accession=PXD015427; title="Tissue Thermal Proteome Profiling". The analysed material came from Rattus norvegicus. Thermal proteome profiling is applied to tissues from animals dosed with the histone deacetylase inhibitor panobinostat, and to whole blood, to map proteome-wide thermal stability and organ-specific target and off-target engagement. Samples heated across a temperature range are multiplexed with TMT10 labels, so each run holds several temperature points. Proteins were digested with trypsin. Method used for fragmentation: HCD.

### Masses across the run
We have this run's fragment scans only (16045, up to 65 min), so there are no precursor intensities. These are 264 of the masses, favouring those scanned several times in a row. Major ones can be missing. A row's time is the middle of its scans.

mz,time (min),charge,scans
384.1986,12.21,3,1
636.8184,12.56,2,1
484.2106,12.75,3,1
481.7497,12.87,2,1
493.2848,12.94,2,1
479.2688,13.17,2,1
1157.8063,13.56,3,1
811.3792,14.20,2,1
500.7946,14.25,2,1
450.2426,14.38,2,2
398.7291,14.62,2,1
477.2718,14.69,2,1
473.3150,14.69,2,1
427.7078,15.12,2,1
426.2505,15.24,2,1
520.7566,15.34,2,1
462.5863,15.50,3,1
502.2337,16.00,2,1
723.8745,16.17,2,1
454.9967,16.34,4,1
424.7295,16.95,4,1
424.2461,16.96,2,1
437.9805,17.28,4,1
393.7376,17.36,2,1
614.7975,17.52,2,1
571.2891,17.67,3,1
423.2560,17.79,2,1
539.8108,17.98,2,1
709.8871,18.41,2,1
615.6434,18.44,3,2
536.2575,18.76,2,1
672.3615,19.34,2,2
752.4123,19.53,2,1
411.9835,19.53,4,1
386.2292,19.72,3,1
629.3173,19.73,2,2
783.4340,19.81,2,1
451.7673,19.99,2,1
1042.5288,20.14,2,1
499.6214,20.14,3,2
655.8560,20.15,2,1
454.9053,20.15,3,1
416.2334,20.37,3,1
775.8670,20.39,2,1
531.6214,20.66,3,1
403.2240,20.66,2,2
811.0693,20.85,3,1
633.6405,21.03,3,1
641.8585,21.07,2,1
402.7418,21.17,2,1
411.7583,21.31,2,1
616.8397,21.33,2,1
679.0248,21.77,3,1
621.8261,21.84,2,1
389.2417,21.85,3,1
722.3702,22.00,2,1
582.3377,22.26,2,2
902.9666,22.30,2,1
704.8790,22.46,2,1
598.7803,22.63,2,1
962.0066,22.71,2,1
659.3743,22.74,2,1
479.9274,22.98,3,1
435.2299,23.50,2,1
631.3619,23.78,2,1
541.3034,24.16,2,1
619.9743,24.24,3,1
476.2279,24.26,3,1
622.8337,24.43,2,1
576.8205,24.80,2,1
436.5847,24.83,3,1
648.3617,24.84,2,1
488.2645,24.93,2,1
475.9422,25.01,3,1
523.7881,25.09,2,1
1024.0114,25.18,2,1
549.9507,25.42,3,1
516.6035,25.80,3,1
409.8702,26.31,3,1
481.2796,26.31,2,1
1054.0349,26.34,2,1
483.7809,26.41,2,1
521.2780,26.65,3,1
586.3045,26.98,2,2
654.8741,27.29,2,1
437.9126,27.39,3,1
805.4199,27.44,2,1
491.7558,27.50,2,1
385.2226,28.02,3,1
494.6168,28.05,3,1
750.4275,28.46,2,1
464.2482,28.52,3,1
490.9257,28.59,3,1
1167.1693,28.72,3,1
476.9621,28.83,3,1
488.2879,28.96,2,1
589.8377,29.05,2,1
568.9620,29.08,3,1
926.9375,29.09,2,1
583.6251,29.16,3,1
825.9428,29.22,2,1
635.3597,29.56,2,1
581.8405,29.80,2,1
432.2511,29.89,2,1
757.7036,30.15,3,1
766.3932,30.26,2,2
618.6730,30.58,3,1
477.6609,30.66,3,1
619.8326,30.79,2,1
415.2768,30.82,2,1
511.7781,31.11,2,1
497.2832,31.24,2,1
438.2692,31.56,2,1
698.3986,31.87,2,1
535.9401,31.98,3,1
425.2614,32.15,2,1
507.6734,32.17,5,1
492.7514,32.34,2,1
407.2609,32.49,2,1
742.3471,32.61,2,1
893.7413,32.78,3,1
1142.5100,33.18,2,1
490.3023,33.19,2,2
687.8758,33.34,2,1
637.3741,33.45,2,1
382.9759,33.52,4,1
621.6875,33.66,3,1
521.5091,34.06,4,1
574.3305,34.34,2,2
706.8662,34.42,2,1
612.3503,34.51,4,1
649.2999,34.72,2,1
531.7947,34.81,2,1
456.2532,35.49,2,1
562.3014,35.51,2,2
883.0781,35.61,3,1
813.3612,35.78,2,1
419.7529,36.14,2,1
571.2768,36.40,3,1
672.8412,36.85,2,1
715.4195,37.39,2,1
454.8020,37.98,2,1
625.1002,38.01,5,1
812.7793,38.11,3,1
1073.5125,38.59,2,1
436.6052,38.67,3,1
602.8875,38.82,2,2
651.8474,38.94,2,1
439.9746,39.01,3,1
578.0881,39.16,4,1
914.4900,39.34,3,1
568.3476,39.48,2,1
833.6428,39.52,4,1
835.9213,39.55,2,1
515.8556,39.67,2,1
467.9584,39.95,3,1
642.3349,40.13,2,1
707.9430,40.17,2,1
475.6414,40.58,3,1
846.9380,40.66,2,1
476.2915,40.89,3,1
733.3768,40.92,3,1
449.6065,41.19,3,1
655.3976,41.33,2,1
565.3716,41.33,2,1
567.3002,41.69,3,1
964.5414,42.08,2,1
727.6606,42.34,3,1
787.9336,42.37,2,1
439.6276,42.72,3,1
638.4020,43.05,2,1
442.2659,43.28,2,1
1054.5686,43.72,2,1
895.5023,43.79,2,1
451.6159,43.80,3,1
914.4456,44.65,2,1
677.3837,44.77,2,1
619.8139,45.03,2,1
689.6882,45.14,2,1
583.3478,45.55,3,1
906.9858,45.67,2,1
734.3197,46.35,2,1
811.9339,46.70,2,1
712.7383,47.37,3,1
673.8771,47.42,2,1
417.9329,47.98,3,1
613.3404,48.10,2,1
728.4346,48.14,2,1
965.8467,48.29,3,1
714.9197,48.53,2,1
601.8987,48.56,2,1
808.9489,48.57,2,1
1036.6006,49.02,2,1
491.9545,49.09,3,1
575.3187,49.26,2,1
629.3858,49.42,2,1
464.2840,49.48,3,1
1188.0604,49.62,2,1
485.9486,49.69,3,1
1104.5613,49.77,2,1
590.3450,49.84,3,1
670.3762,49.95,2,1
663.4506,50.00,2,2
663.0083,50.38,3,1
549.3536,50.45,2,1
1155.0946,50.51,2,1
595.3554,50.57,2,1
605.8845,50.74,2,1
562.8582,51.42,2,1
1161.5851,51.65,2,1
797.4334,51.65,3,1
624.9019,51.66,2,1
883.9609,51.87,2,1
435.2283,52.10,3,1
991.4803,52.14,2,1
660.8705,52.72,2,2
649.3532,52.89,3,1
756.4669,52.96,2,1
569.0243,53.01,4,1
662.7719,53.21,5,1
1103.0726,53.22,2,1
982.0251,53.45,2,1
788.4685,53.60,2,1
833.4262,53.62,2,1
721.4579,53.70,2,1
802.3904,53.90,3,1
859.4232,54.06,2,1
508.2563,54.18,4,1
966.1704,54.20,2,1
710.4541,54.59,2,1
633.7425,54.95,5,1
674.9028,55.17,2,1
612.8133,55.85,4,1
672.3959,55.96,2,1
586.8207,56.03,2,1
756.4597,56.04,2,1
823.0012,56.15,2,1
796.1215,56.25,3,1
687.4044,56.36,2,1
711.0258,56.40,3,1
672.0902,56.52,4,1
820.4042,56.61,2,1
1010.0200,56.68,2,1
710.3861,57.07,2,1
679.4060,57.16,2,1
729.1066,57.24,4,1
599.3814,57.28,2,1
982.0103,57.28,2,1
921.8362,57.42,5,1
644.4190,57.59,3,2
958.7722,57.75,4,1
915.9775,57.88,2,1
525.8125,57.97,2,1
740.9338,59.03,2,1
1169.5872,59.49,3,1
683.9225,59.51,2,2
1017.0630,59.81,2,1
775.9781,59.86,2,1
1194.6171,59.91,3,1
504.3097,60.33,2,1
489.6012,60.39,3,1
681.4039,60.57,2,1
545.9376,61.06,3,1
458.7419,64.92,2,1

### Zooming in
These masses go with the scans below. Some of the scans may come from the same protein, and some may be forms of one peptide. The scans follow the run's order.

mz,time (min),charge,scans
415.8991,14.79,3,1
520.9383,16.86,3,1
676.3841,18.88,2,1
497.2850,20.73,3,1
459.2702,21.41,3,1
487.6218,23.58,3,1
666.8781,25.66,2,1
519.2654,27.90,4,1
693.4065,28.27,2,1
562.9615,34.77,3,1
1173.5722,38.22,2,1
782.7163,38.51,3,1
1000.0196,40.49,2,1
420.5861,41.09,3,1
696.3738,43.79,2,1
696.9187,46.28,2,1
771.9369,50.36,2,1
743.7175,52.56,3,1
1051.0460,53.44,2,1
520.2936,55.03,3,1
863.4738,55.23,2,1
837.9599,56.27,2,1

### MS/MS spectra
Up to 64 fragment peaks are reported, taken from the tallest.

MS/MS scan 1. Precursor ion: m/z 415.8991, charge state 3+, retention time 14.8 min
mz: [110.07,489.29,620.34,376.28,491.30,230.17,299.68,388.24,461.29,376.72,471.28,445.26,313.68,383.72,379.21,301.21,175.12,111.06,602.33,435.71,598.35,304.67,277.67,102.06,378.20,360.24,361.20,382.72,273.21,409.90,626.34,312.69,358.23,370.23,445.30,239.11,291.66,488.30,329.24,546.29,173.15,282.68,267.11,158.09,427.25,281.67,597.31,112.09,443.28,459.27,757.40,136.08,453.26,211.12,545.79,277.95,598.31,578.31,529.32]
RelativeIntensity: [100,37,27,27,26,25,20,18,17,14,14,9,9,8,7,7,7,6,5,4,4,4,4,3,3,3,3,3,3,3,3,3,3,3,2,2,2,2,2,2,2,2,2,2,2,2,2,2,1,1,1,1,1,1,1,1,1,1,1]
Annotated peaks:
ion	m/z
immonium E	102.06
immonium H	110.07
int. TH-28	211.12
tag ion	230.17
int. TH	239.11
int. HE	267.11
a1	273.21
b1	301.21
b4-18^2	304.67
b4^2	313.68
a2	360.24
b2-18	370.23
y1	376.28
b5^2	378.20
y4^2	379.21
b2	388.24
prec-18^3	409.90
b6^2	435.71
a3	461.29
b3-18	471.28
b3	489.29
y2	491.30
a4	598.35
y3-18	602.33
y3	620.34
b4	626.34
y4	757.40
Sequence: [+229.1629]-ASTHEDK[+229.1629] (0.99)

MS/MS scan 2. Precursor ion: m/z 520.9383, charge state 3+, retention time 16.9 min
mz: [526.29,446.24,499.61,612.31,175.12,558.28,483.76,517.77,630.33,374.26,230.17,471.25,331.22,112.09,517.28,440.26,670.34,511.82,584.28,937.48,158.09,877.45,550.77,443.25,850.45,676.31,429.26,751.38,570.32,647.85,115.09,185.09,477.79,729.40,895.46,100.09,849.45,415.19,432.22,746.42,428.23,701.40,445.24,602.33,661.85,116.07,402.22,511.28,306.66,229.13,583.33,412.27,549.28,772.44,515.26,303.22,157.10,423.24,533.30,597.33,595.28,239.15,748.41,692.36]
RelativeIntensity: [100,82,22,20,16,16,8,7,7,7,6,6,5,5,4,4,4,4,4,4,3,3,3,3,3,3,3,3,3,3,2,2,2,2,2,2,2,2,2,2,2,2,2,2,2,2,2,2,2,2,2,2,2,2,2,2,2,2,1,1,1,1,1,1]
Annotated peaks:
ion	m/z
immonium R-17	112.09
int. PS-28	157.10
y1-17	158.09
y1	175.12
int. PS	185.09
tag ion	230.17
a1	303.22
b1	331.22
y3-17	415.19
b2-18	428.23
y3	432.22
int. PSVR	440.26
b6^2	443.25
b2	446.24
prec-64^3	499.61
y4-64	515.26
y9-64^2	526.29
y9-18^2	549.28
y9^2	558.28
a4	602.33
y5-64	612.31
b4	630.33
y5	676.31
a5	701.40
b5	729.40
Sequence: [+229.1629]-TDPSVRPM[+15.9949]QER (0.99)

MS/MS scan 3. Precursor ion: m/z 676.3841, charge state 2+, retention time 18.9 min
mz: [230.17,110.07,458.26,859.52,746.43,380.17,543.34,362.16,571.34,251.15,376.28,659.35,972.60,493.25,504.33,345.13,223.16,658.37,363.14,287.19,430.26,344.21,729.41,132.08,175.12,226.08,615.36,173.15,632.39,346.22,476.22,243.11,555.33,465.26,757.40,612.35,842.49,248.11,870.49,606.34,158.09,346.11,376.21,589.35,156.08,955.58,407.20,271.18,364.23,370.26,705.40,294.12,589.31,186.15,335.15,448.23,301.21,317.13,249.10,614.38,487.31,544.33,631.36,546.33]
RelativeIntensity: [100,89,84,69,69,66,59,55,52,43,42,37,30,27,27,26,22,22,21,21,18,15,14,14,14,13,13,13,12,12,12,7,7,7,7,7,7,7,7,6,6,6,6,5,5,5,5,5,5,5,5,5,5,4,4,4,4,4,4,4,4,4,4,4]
Annotated peaks:
ion	m/z
immonium H	110.07
int. HL-28	223.16
b2-17	226.08
tag ion	230.17
b2	243.11
int. HL	251.15
b3-18	362.16
b3-17	363.14
int. HLI	364.23
y1	376.28
b3	380.17
y5^2	430.26
a4	465.26
b4-17	476.22
y2-17	487.31
b4	493.25
y2	504.33
y7^2	555.33
b5-17	589.31
b5	606.34
y3-18	614.38
y3-17	615.36
y3	632.39
y4-17	729.41
y4	746.43
y5-17	842.49
y5	859.52
y6-17	955.58
y6	972.60
Sequence: NQHLINQQK[+229.1629] (0.99)

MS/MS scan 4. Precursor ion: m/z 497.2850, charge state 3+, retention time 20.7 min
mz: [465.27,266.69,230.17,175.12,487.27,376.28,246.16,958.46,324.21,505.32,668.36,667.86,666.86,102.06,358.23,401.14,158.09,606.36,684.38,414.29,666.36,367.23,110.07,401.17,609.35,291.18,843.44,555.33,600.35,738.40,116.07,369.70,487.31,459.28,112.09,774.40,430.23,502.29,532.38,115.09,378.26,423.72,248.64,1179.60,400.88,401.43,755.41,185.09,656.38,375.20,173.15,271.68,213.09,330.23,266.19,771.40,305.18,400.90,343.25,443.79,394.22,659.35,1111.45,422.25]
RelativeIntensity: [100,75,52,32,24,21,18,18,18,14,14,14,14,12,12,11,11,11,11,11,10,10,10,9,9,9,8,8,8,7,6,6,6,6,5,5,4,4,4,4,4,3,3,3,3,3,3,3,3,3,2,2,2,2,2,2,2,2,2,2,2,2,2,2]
Annotated peaks:
ion	m/z
immonium E	102.06
immonium R-17	112.09
y1-17	158.09
y1	175.12
tag ion	230.17
y2^2	266.69
y3^2	324.21
a1	330.23
b1	358.23
a2	459.28
b2	487.27
y6^2	502.29
y2	532.38
b3	600.35
b5	843.44
b6	958.46
Sequence: [+229.1629]-QELQDDK[+229.1629]R (0.98)

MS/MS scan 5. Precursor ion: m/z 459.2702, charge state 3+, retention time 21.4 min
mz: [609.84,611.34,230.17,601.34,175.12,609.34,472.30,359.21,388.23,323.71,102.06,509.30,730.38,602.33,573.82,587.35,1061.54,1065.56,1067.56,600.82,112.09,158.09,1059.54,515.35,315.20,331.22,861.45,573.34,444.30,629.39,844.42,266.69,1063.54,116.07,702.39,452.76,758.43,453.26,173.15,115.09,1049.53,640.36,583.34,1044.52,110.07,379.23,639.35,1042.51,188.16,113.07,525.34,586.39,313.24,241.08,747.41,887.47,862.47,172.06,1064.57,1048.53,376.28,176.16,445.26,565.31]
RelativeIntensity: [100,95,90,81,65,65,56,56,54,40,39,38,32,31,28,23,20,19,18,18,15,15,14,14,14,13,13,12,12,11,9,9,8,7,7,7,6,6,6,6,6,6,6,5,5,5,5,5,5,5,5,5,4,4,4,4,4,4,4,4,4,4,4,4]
Annotated peaks:
ion	m/z
immonium E	102.06
immonium R-17	112.09
y1-17	158.09
y1	175.12
tag ion	230.17
y2^2	266.69
y3-17^2	315.20
y3^2	323.71
a1	331.22
b1	359.21
y4-18^2	379.23
y4^2	388.23
a2	444.30
y5^2	452.76
prec-18^3	453.26
b2	472.30
y6^2	509.30
y2-17	515.35
a3	573.34
b3	601.34
y3-17	629.39
a4	702.39
b4	730.38
y4-17	758.43
b5	844.42
y5-17	887.47
Sequence: [+229.1629]-ELEENK[+229.1629]R (0.99)

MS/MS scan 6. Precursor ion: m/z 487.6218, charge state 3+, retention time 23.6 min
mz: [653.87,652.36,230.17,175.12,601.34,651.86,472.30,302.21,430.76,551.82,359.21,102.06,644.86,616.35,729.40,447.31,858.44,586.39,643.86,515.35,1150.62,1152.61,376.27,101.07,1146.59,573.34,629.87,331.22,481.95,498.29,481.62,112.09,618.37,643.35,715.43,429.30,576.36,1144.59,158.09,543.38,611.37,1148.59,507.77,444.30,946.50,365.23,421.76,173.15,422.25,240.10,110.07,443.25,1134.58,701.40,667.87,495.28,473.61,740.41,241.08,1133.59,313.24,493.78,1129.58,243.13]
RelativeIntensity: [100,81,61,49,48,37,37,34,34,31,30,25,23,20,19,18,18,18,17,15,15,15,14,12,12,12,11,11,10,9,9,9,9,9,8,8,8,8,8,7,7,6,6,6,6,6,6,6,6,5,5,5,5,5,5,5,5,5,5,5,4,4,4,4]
Annotated peaks:
ion	m/z
immonium Q	101.07
immonium E	102.06
immonium R-17	112.09
y1-17	158.09
y1	175.12
tag ion	230.17
int. LE	243.13
y3^2	302.21
a1	331.22
b1	359.21
y5-18^2	421.76
y5-17^2	422.25
int. AK[+229.1629]	429.30
y5^2	430.76
a2	444.30
b2	472.30
prec-18^3	481.62
prec-17^3	481.95
y6^2	495.28
y2-17	515.35
y7^2	551.82
a3	573.34
y3-17	586.39
b3	601.34
a4	701.40
y4-17	715.43
b4	729.40
b5	858.44
Sequence: [+229.1629]-ELEQEAK[+229.1629]R (0.99)

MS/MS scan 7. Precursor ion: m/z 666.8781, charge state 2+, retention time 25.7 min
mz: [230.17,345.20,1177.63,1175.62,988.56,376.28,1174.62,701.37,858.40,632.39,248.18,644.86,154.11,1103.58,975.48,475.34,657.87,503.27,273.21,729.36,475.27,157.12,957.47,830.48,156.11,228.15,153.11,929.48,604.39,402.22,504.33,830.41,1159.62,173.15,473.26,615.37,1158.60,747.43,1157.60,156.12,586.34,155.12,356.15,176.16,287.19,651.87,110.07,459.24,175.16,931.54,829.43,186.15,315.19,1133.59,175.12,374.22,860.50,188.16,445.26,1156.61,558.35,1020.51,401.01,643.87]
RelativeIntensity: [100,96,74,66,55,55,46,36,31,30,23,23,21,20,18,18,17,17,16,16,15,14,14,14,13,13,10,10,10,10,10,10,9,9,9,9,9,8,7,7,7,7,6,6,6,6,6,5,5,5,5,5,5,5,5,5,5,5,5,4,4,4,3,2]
Annotated peaks:
ion	m/z
tag ion	230.17
b1	345.20
a2	374.22
y1	376.28
b2	402.22
a3	445.26
b3	473.26
y2	504.33
a4	558.35
b4	586.34
y3-17	615.37
y3	632.39
prec-18^2	657.87
b5	701.37
y4	747.43
b6	829.43
y5	860.50
y6	931.54
b7	957.47
y7	988.56
Sequence: [+229.1629]-N[+0.9840]GALDQQK[+229.1629] (0.99)

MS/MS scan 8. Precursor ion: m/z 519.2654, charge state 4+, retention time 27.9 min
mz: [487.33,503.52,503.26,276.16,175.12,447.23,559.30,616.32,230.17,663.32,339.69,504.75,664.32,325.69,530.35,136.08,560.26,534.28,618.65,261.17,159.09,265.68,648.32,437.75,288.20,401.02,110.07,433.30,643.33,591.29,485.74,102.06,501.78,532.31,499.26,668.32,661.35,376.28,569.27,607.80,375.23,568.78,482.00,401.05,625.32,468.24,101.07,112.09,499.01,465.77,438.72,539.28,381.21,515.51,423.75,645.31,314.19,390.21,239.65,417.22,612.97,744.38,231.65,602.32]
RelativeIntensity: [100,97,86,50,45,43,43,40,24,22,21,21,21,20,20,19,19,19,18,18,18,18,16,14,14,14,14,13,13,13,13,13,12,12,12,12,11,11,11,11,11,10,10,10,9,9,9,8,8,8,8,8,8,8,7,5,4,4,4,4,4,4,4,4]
Annotated peaks:
ion	m/z
immonium Q	101.07
immonium E	102.06
immonium R-17	112.09
immonium Y	136.08
y1	175.12
tag ion	230.17
y4^2	276.16
y2-17	314.19
b3^2	339.69
y6-18^2	381.21
y6^2	390.21
y10^3	417.22
y7-17^2	438.72
y7^2	447.23
prec-64^4	503.26
prec-64^4 M+1	503.52
y8^2	504.75
b2-17	532.31
y4-17	534.28
y9-17^2	560.26
y9^2	568.78
y9^2 M+1	569.27
b7^2	591.29
y10-18^2	616.32
y10^2	625.32
b8^2	648.32
b3-17	661.35
y5-17	663.32
Sequence: [+229.1629]-RYEM[+15.9949]LQDNVEGYRR (0.99)

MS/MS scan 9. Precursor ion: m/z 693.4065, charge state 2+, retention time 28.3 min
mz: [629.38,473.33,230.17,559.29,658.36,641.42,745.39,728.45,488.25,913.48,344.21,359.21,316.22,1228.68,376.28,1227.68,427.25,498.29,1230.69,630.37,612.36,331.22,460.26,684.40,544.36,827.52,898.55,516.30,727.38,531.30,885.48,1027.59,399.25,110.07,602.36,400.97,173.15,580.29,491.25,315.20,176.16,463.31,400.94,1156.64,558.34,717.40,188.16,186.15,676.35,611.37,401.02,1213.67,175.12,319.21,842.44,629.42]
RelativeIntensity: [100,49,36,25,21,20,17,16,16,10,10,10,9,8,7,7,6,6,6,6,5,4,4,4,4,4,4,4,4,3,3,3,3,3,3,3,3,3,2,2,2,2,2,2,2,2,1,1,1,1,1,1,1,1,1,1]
Annotated peaks:
ion	m/z
tag ion	230.17
a1	331.22
b1	359.21
y1	376.28
a2	460.26
y2	473.33
b2	488.25
a3	531.30
y3	544.36
b3	559.29
a4	630.37
y4	641.42
b4	658.36
prec-18^2	684.40
a5	717.40
b5-18	727.38
y5	728.45
b5	745.39
y6	827.52
b6	842.44
a7	885.48
y7	898.55
b7	913.48
y8	1027.59
Sequence: [+229.1629]-EEAVSPAPK[+229.1629] (0.99)

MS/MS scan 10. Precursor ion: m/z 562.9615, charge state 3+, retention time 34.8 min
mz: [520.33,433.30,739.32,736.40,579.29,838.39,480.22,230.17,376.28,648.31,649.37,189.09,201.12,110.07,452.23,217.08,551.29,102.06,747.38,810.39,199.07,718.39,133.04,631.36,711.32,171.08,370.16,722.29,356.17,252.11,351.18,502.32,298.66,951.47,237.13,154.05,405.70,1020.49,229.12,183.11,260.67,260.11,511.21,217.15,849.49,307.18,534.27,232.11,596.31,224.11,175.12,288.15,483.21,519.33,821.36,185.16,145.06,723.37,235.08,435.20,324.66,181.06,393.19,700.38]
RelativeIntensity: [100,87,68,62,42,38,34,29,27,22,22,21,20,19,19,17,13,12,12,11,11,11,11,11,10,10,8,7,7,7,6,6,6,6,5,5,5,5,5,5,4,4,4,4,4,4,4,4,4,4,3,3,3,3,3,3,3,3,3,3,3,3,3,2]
Annotated peaks:
ion	m/z
immonium E	102.06
immonium H	110.07
immonium C(cam)	133.04
int. SG	145.06
int. SE-28	189.09
int. SE-18	199.07
a2	201.12
int. SE	217.08
y2^2	217.15
int. NH-28	224.11
b2	229.12
tag ion	230.17
int. VC[+57.0215]-28	232.11
int. HV	237.13
int. NH	252.11
int. VC[+57.0215]	260.11
y3^2	260.67
int. NHV	351.18
b6^2	370.16
y1	376.28
y2	433.30
a4	452.23
b4	480.22
y3-18	502.32
int. NHVC[+57.0215]	511.21
y3	520.33
a5	551.29
b5	579.29
y4-18	631.36
y4	649.37
a6	711.32
y5-18	718.39
b6-17	722.29
y5	736.40
b6	739.32
a7	810.39
b7-17	821.36
b7	838.39
y6	849.49
b8	951.47
b9-18	1020.49
Sequence: DLNHVC[+57.0215]VISESGK[+229.1629] (0.99)

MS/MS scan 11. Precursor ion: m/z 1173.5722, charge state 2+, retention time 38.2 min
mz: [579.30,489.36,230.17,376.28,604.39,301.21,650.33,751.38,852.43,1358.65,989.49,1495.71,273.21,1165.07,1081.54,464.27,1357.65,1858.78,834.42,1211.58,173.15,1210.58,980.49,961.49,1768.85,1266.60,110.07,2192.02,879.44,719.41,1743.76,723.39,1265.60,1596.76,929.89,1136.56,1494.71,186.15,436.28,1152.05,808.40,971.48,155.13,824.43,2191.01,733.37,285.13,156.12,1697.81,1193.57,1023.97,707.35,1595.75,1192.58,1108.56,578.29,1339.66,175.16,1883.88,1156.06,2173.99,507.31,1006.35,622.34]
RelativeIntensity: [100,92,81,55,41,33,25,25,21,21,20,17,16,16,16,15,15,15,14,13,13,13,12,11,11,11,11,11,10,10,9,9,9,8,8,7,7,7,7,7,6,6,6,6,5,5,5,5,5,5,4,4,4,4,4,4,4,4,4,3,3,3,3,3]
Annotated peaks:
ion	m/z
immonium H	110.07
tag ion	230.17
a1	273.21
int. HF	285.13
b1	301.21
y1	376.28
a2	436.28
b2	464.27
y2	489.36
b3	579.30
y3	604.39
a4	622.34
b4	650.33
y4	719.41
a5	723.39
b5-18	733.37
b5	751.38
a6	824.43
b6-18	834.42
b6	852.43
y5	879.44
a7	961.49
b7-18	971.48
y6	980.49
b7	989.49
y7	1081.54
a8	1108.56
b8	1136.56
prec-17^2	1165.07
y8-18	1192.58
y8-18 M+1	1193.57
y8	1210.58
y8 M+1	1211.58
b9	1265.60
b9 M+1	1266.60
y9	1357.65
y9 M+1	1358.65
y10	1494.71
y11	1595.75
y11 M+1	1596.76
Sequence: [+229.1629]-AYDATTHFETTC[+57.0215]DDIK[+229.1629] (0.99)

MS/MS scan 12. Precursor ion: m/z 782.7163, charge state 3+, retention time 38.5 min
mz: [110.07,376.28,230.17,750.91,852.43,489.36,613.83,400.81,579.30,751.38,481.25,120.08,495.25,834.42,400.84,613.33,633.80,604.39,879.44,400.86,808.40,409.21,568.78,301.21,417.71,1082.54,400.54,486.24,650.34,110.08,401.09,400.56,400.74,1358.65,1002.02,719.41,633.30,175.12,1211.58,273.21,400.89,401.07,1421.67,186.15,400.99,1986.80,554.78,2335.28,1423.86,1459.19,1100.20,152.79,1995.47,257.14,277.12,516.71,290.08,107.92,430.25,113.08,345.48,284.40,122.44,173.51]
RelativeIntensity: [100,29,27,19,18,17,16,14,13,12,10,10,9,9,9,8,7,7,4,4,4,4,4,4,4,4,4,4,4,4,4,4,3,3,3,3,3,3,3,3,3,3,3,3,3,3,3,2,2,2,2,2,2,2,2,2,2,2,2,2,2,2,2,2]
Same neutral mass as scan 11, in a different charge state and at about the same time. Shared peaks include scan 11's b4, b5, b6, y1, y2, y3, y4 and y5.
Annotated peaks:
ion	m/z
immonium H	110.07
immonium F	120.08
tag ion	230.17
a1	273.21
int. FE	277.12
b1	301.21
y1	376.28
b7-18^2	486.24
y2	489.36
b7^2	495.25
b8^2	568.78
b3	579.30
y3	604.39
b9^2	633.30
b4	650.34
y4	719.41
b5	751.38
b6-18	834.42
b6	852.43
y5	879.44
Sequence: [+229.1629]-AYDATTHFETTC[+57.0215]DDIK[+229.1629] (0.99)

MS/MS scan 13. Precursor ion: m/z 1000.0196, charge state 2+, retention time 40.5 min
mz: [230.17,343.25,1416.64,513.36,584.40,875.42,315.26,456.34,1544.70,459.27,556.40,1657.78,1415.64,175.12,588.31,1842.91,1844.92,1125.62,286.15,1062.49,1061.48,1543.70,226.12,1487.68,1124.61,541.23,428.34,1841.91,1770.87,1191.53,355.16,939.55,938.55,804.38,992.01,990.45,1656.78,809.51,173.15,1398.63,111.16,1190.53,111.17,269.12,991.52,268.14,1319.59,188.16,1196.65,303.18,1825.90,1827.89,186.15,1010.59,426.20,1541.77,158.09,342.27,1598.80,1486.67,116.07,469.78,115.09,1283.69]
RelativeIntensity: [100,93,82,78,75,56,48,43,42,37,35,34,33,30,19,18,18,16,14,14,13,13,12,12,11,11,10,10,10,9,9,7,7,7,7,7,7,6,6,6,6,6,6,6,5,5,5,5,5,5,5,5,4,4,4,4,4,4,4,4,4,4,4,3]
Annotated peaks:
ion	m/z
y1-17	158.09
y1	175.12
int. PQ	226.12
tag ion	230.17
y2-17	286.15
y2	303.18
a1	315.26
b1	343.25
int. PQE	355.16
int. APQE	426.20
a2	428.34
b2	456.34
y4	459.27
b3	513.36
int. PQEAD	541.23
a4	556.40
b4	584.40
y5	588.31
y7	804.38
b6	809.51
y8	875.42
b7	938.55
b7 M+1	939.55
y9	990.45
y10	1061.48
y10 M+1	1062.49
b9	1124.61
y11	1190.53
y13	1415.64
y14	1486.67
y15	1543.70
y16	1656.78
Sequence: [+229.1629]-LLGAPQEADASEEGVQR (0.99)

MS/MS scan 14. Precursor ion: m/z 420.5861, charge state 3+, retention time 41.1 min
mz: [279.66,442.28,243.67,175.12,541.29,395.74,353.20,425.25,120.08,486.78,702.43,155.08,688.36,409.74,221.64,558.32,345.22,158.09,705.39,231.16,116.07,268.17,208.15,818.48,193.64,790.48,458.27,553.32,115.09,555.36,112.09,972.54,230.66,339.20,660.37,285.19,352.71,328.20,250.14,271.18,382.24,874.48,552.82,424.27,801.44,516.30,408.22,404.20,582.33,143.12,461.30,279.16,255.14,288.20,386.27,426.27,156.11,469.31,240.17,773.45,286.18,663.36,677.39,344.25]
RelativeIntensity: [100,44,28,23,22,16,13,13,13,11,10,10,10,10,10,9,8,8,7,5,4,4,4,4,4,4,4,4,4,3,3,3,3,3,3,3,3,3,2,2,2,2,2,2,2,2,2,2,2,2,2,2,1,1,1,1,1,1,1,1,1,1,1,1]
Annotated peaks:
ion	m/z
immonium R-17	112.09
immonium F	120.08
int. PG	155.08
y1-17	158.09
y1	175.12
b1^2	193.64
y4^2	221.64
int. IPG	268.17
y2-17	271.18
b3^2	279.66
y2	288.20
y3-17	328.20
y3	345.22
b4^2	353.20
b1	386.27
b5^2	409.74
y4-18	424.27
y4-17	425.25
b2-17	426.27
y4	442.28
b6^2	458.27
b7^2	486.78
b3-17	541.29
y5	555.36
b3	558.32
a4	677.39
b4-17	688.36
y6	702.43
b4	705.39
a5	790.48
b5-17	801.44
b5	818.48
y8	874.48
b7	972.54
Sequence: [+229.1629]-RGDFIPGLR (0.99)

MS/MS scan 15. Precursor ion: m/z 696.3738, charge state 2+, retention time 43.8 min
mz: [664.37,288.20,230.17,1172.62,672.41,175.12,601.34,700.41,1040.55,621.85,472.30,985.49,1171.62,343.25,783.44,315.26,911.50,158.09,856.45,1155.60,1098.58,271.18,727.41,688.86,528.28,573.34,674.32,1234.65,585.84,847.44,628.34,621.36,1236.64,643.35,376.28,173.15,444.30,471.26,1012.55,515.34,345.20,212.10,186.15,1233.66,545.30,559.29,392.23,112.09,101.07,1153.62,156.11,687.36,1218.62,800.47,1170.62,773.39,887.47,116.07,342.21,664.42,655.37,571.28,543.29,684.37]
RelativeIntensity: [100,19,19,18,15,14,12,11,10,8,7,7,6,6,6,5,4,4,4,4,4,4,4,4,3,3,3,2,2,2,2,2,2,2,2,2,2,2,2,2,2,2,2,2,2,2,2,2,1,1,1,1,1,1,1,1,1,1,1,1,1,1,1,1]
Annotated peaks:
ion	m/z
immonium Q	101.07
immonium R-17	112.09
y1-17	158.09
y1	175.12
tag ion	230.17
y2-17	271.18
y2	288.20
a1	315.26
b1	343.25
a2	444.30
b2	472.30
y4-17	528.28
y4	545.30
a3	573.34
b3	601.34
y5-64	628.34
prec-64^2	664.37
a4	672.41
prec-18^2	687.36
b4	700.41
y6-64	727.41
b5-64	783.44
b5	847.44
y7-64	856.45
b6-64	911.50
y8-64	985.49
b7-64	1040.55
Sequence: [+229.1629]-LEEVM[+15.9949]QELR (0.99)

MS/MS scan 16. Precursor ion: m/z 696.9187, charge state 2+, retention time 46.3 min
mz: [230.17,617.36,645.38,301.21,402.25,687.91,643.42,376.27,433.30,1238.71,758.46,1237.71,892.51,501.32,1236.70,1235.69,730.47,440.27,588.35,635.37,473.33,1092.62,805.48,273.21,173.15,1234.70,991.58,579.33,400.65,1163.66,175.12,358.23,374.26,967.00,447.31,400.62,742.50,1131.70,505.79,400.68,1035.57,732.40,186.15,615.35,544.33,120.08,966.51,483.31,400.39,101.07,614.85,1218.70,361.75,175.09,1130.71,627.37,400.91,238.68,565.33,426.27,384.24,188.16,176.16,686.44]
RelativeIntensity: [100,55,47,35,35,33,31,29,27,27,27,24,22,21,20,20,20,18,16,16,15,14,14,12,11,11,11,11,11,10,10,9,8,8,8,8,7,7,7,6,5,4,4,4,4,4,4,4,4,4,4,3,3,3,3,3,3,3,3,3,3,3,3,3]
Annotated peaks:
ion	m/z
tag ion	230.17
a1	273.21
b1	301.21
a2	374.26
y1	376.27
b2-18	384.24
b2	402.25
y2	433.30
a3	473.33
b3-18	483.31
b3	501.32
b4	588.35
y3-18	617.36
b5-18	627.37
y3	635.37
b5	645.38
prec-18^2	687.91
a6	730.47
b6	758.46
y5	805.48
y6	892.51
y7	991.58
y8	1092.62
Sequence: [+229.1629]-ATVSGLW[+15.9949]GK[+229.1629] (0.90)

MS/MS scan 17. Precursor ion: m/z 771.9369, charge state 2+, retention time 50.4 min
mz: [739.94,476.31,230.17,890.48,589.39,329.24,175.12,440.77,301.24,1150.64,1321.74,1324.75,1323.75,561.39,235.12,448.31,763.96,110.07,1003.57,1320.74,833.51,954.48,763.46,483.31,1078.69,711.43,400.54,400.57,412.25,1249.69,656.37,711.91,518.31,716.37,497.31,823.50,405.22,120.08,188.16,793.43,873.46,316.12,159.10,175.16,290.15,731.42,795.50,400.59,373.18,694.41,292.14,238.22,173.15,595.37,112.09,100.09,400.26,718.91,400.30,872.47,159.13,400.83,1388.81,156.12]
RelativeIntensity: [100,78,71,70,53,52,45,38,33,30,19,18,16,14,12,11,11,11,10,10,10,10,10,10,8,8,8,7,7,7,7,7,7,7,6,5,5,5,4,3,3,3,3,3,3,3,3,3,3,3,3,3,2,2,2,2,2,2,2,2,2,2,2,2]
Annotated peaks:
ion	m/z
immonium H	110.07
immonium R-17	112.09
immonium F	120.08
y1	175.12
tag ion	230.17
int. PH	235.12
y2	290.15
int. PHG	292.14
a1	301.24
b1	329.24
y3-64	373.18
int. IPHG	405.22
b5^2	412.25
b6^2	440.77
a2	448.31
b2	476.31
b7^2	497.31
int. PHGLI	518.31
a3	561.39
b3	589.39
y6-64	656.37
prec-64^2	739.94
y7-64	793.43
a5	795.50
b5	823.50
y8-64	890.48
y8	954.48
y9-64	1003.57
y10-64	1150.64
Sequence: [+229.1629]-VFIPHGLIM[+15.9949]DR (0.99)

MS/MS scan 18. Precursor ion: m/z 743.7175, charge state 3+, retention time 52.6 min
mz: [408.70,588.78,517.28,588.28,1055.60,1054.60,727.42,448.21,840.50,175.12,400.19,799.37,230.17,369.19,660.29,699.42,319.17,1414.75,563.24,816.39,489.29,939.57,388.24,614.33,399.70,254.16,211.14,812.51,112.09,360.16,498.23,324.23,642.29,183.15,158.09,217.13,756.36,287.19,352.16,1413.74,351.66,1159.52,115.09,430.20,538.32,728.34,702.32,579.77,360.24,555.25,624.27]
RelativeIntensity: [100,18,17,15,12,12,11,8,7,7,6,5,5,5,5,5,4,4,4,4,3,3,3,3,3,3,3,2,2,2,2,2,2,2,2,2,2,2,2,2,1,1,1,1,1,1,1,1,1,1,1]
Annotated peaks:
ion	m/z
immonium R-17	112.09
y1-17	158.09
y1	175.12
int. PI-28	183.15
int. PI	211.14
tag ion	230.17
int. PR	254.16
b1	287.19
y3	319.17
int. PII	324.23
y6-17^2	351.66
int. DPF	360.16
a2	360.24
int. DPR	369.19
b2	388.24
y7-18^2	399.70
y7-17^2	400.19
y7^2	408.70
y4-18	430.20
y4	448.21
a3	489.29
int. PRDE	498.23
b3	517.28
int. PIIVD	538.32
int. PRDEG	555.25
y5	563.24
y10^2	588.28
y10^2 M+1	588.78
b4	614.33
int. PRDEGS	642.29
a5	699.42
y6-17	702.32
b5	727.42
int. PFDPRD	728.34
y7-17	799.37
a6	812.51
y7	816.39
b6	840.50
b7	939.57
b8	1054.60
b8 M+1	1055.60
b11	1413.74
Sequence: [+229.1629]-GTEPIIVDPFDPRDEGSR (0.99)

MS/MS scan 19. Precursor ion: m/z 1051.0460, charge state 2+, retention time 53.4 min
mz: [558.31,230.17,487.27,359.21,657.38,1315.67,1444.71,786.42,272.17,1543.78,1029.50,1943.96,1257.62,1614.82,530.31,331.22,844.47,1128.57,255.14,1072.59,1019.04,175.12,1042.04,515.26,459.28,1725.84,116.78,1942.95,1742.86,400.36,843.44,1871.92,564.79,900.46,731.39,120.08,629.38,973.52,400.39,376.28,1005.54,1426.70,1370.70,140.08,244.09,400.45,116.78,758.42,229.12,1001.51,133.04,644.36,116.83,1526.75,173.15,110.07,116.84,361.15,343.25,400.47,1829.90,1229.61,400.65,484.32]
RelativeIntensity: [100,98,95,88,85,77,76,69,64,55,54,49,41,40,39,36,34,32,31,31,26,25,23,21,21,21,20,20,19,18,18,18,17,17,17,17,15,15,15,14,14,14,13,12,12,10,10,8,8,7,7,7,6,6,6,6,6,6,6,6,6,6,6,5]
Annotated peaks:
ion	m/z
immonium C(cam)	133.04
y1	175.12
int. VE	229.12
tag ion	230.17
int. EGG	244.09
y2-17	255.14
y2	272.17
a1	331.22
b1	359.21
int. LSC[+57.0215]	361.15
a2	459.28
y4	484.32
b2	487.27
a3	530.31
b3	558.31
a4	629.38
y5	644.36
b4	657.38
y6	731.39
a5	758.42
b5	786.42
b6	843.44
y7	844.47
b7	900.46
y8	973.52
a8	1001.51
b8	1029.50
prec-18^2	1042.04
y9	1072.59
b9	1128.57
b10	1257.62
y12	1315.67
b11	1370.70
y13-18	1426.70
y13	1444.71
y14-17	1526.75
y14	1543.78
y15	1614.82
y16-17	1725.84
y16	1742.86
b15	1829.90
Sequence: [+229.1629]-EQAVEGGEVELSC[+57.0215]LVPR (0.99)

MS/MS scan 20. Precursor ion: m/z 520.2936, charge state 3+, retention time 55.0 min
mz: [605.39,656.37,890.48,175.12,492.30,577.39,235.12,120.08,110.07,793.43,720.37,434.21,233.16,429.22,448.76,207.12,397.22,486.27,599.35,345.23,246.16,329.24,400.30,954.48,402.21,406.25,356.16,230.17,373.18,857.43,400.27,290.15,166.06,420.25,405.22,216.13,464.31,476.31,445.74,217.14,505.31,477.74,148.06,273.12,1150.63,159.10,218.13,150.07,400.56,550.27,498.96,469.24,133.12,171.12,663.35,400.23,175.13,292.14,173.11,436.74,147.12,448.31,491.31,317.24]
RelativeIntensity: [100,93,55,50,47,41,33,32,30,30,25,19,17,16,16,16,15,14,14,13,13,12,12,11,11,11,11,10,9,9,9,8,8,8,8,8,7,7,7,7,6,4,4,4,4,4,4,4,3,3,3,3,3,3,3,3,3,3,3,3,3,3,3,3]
Annotated peaks: none
Sequence: unknown

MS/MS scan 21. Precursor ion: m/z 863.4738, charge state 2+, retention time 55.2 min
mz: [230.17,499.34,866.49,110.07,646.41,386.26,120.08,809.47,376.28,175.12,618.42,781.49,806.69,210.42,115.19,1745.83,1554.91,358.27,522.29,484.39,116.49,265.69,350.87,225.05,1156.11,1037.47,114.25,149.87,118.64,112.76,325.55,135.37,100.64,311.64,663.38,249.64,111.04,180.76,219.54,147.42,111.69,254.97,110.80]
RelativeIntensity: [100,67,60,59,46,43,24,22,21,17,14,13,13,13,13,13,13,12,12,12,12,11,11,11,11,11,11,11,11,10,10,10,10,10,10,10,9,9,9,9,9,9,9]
Annotated peaks: none
Sequence: unknown

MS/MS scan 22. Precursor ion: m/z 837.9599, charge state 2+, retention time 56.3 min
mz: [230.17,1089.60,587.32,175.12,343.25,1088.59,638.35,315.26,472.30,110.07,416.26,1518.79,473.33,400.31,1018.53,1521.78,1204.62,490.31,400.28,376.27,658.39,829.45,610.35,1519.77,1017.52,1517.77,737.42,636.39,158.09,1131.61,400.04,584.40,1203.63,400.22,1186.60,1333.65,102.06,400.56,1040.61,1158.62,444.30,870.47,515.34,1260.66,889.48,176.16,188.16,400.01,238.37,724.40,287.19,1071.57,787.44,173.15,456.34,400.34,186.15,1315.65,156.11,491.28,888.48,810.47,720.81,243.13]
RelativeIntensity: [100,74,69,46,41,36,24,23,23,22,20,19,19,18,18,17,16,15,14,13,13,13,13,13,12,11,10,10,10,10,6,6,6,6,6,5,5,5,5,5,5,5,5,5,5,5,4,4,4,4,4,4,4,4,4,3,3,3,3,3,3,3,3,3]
Annotated peaks:
ion	m/z
immonium E	102.06
y1-17	158.09
y1	175.12
tag ion	230.17
a1	315.26
b1	343.25
y3	416.26
a2	444.30
b2	472.30
b3	587.32
y5	658.39
b5	787.44
prec-17^2	829.45
b6-18	870.47
b6	888.48
b7	1017.52
y9-17	1071.57
y9	1088.59
y10-17	1186.60
y10	1203.63
Sequence: [+229.1629]-LEN[+0.9840]SLTELEQLR (0.99)

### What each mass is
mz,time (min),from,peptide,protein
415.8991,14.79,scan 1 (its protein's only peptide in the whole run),[+229.1629]-ASTHEDK[+229.1629],Cwf19l2 (rests on one peptide)
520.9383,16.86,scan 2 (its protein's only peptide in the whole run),[+229.1629]-TDPSVRPM[+15.9949]QER,Ociad1 (rests on one peptide)
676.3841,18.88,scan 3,NQHLINQQK[+229.1629],Tpr
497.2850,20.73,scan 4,[+229.1629]-QELQDDK[+229.1629]R,Tpr
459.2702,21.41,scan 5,[+229.1629]-ELEENK[+229.1629]R,Mfap1a
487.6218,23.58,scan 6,[+229.1629]-ELEQEAK[+229.1629]R,Mfap1a
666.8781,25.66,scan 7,[+229.1629]-N[+0.9840]GALDQQK[+229.1629],Tpr
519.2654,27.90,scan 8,[+229.1629]-RYEM[+15.9949]LQDNVEGYRR,Tpr
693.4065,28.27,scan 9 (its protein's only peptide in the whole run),[+229.1629]-EEAVSPAPK[+229.1629],Ccdc9 (rests on one peptide)
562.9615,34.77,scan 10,DLNHVC[+57.0215]VISESGK[+229.1629],Hprt1
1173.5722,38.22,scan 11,[+229.1629]-AYDATTHFETTC[+57.0215]DDIK[+229.1629],Gdi2
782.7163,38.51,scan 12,[+229.1629]-AYDATTHFETTC[+57.0215]DDIK[+229.1629],Gdi2
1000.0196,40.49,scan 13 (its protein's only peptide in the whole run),[+229.1629]-LLGAPQEADASEEGVQR,Cst3 (rests on one peptide)
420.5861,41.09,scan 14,[+229.1629]-RGDFIPGLR,Pdha1
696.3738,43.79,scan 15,[+229.1629]-LEEVM[+15.9949]QELR,Coro1b
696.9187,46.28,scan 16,[+229.1629]-ATVSGLW[+15.9949]GK[+229.1629],Hemoglobin subunit beta-2 (P11517) (or a close relative)
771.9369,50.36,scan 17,[+229.1629]-VFIPHGLIM[+15.9949]DR,Hprt1
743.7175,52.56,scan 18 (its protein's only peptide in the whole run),[+229.1629]-GTEPIIVDPFDPRDEGSR,Cblb (rests on one peptide)
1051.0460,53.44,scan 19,[+229.1629]-EQAVEGGEVELSC[+57.0215]LVPR,Cadm4
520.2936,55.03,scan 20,no label,-
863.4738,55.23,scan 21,no label,-
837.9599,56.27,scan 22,[+229.1629]-LEN[+0.9840]SLTELEQLR,Tpr

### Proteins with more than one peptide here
- Scans 3, 4, 7, 8 and 22: 5 peptides of Nucleoprotein TPR (Tpr, F1MA98). These scans cover residues 583-594, 724-737, 1016-1023, 1339-1347 and 1584-1591 of its 2360 residues.
- Scans 5 and 6: 2 peptides of Microfibrillar-associated protein 1A (Mfap1a, D4ACM9). These scans cover residues 244-251 and 271-277 of its 459 residues.
- Scans 10 and 17: 2 peptides of Hypoxanthine-guanine phosphoribosyltransferase (Hprt1, P27605). These scans cover residues 35-45 and 201-213 of its 218 residues.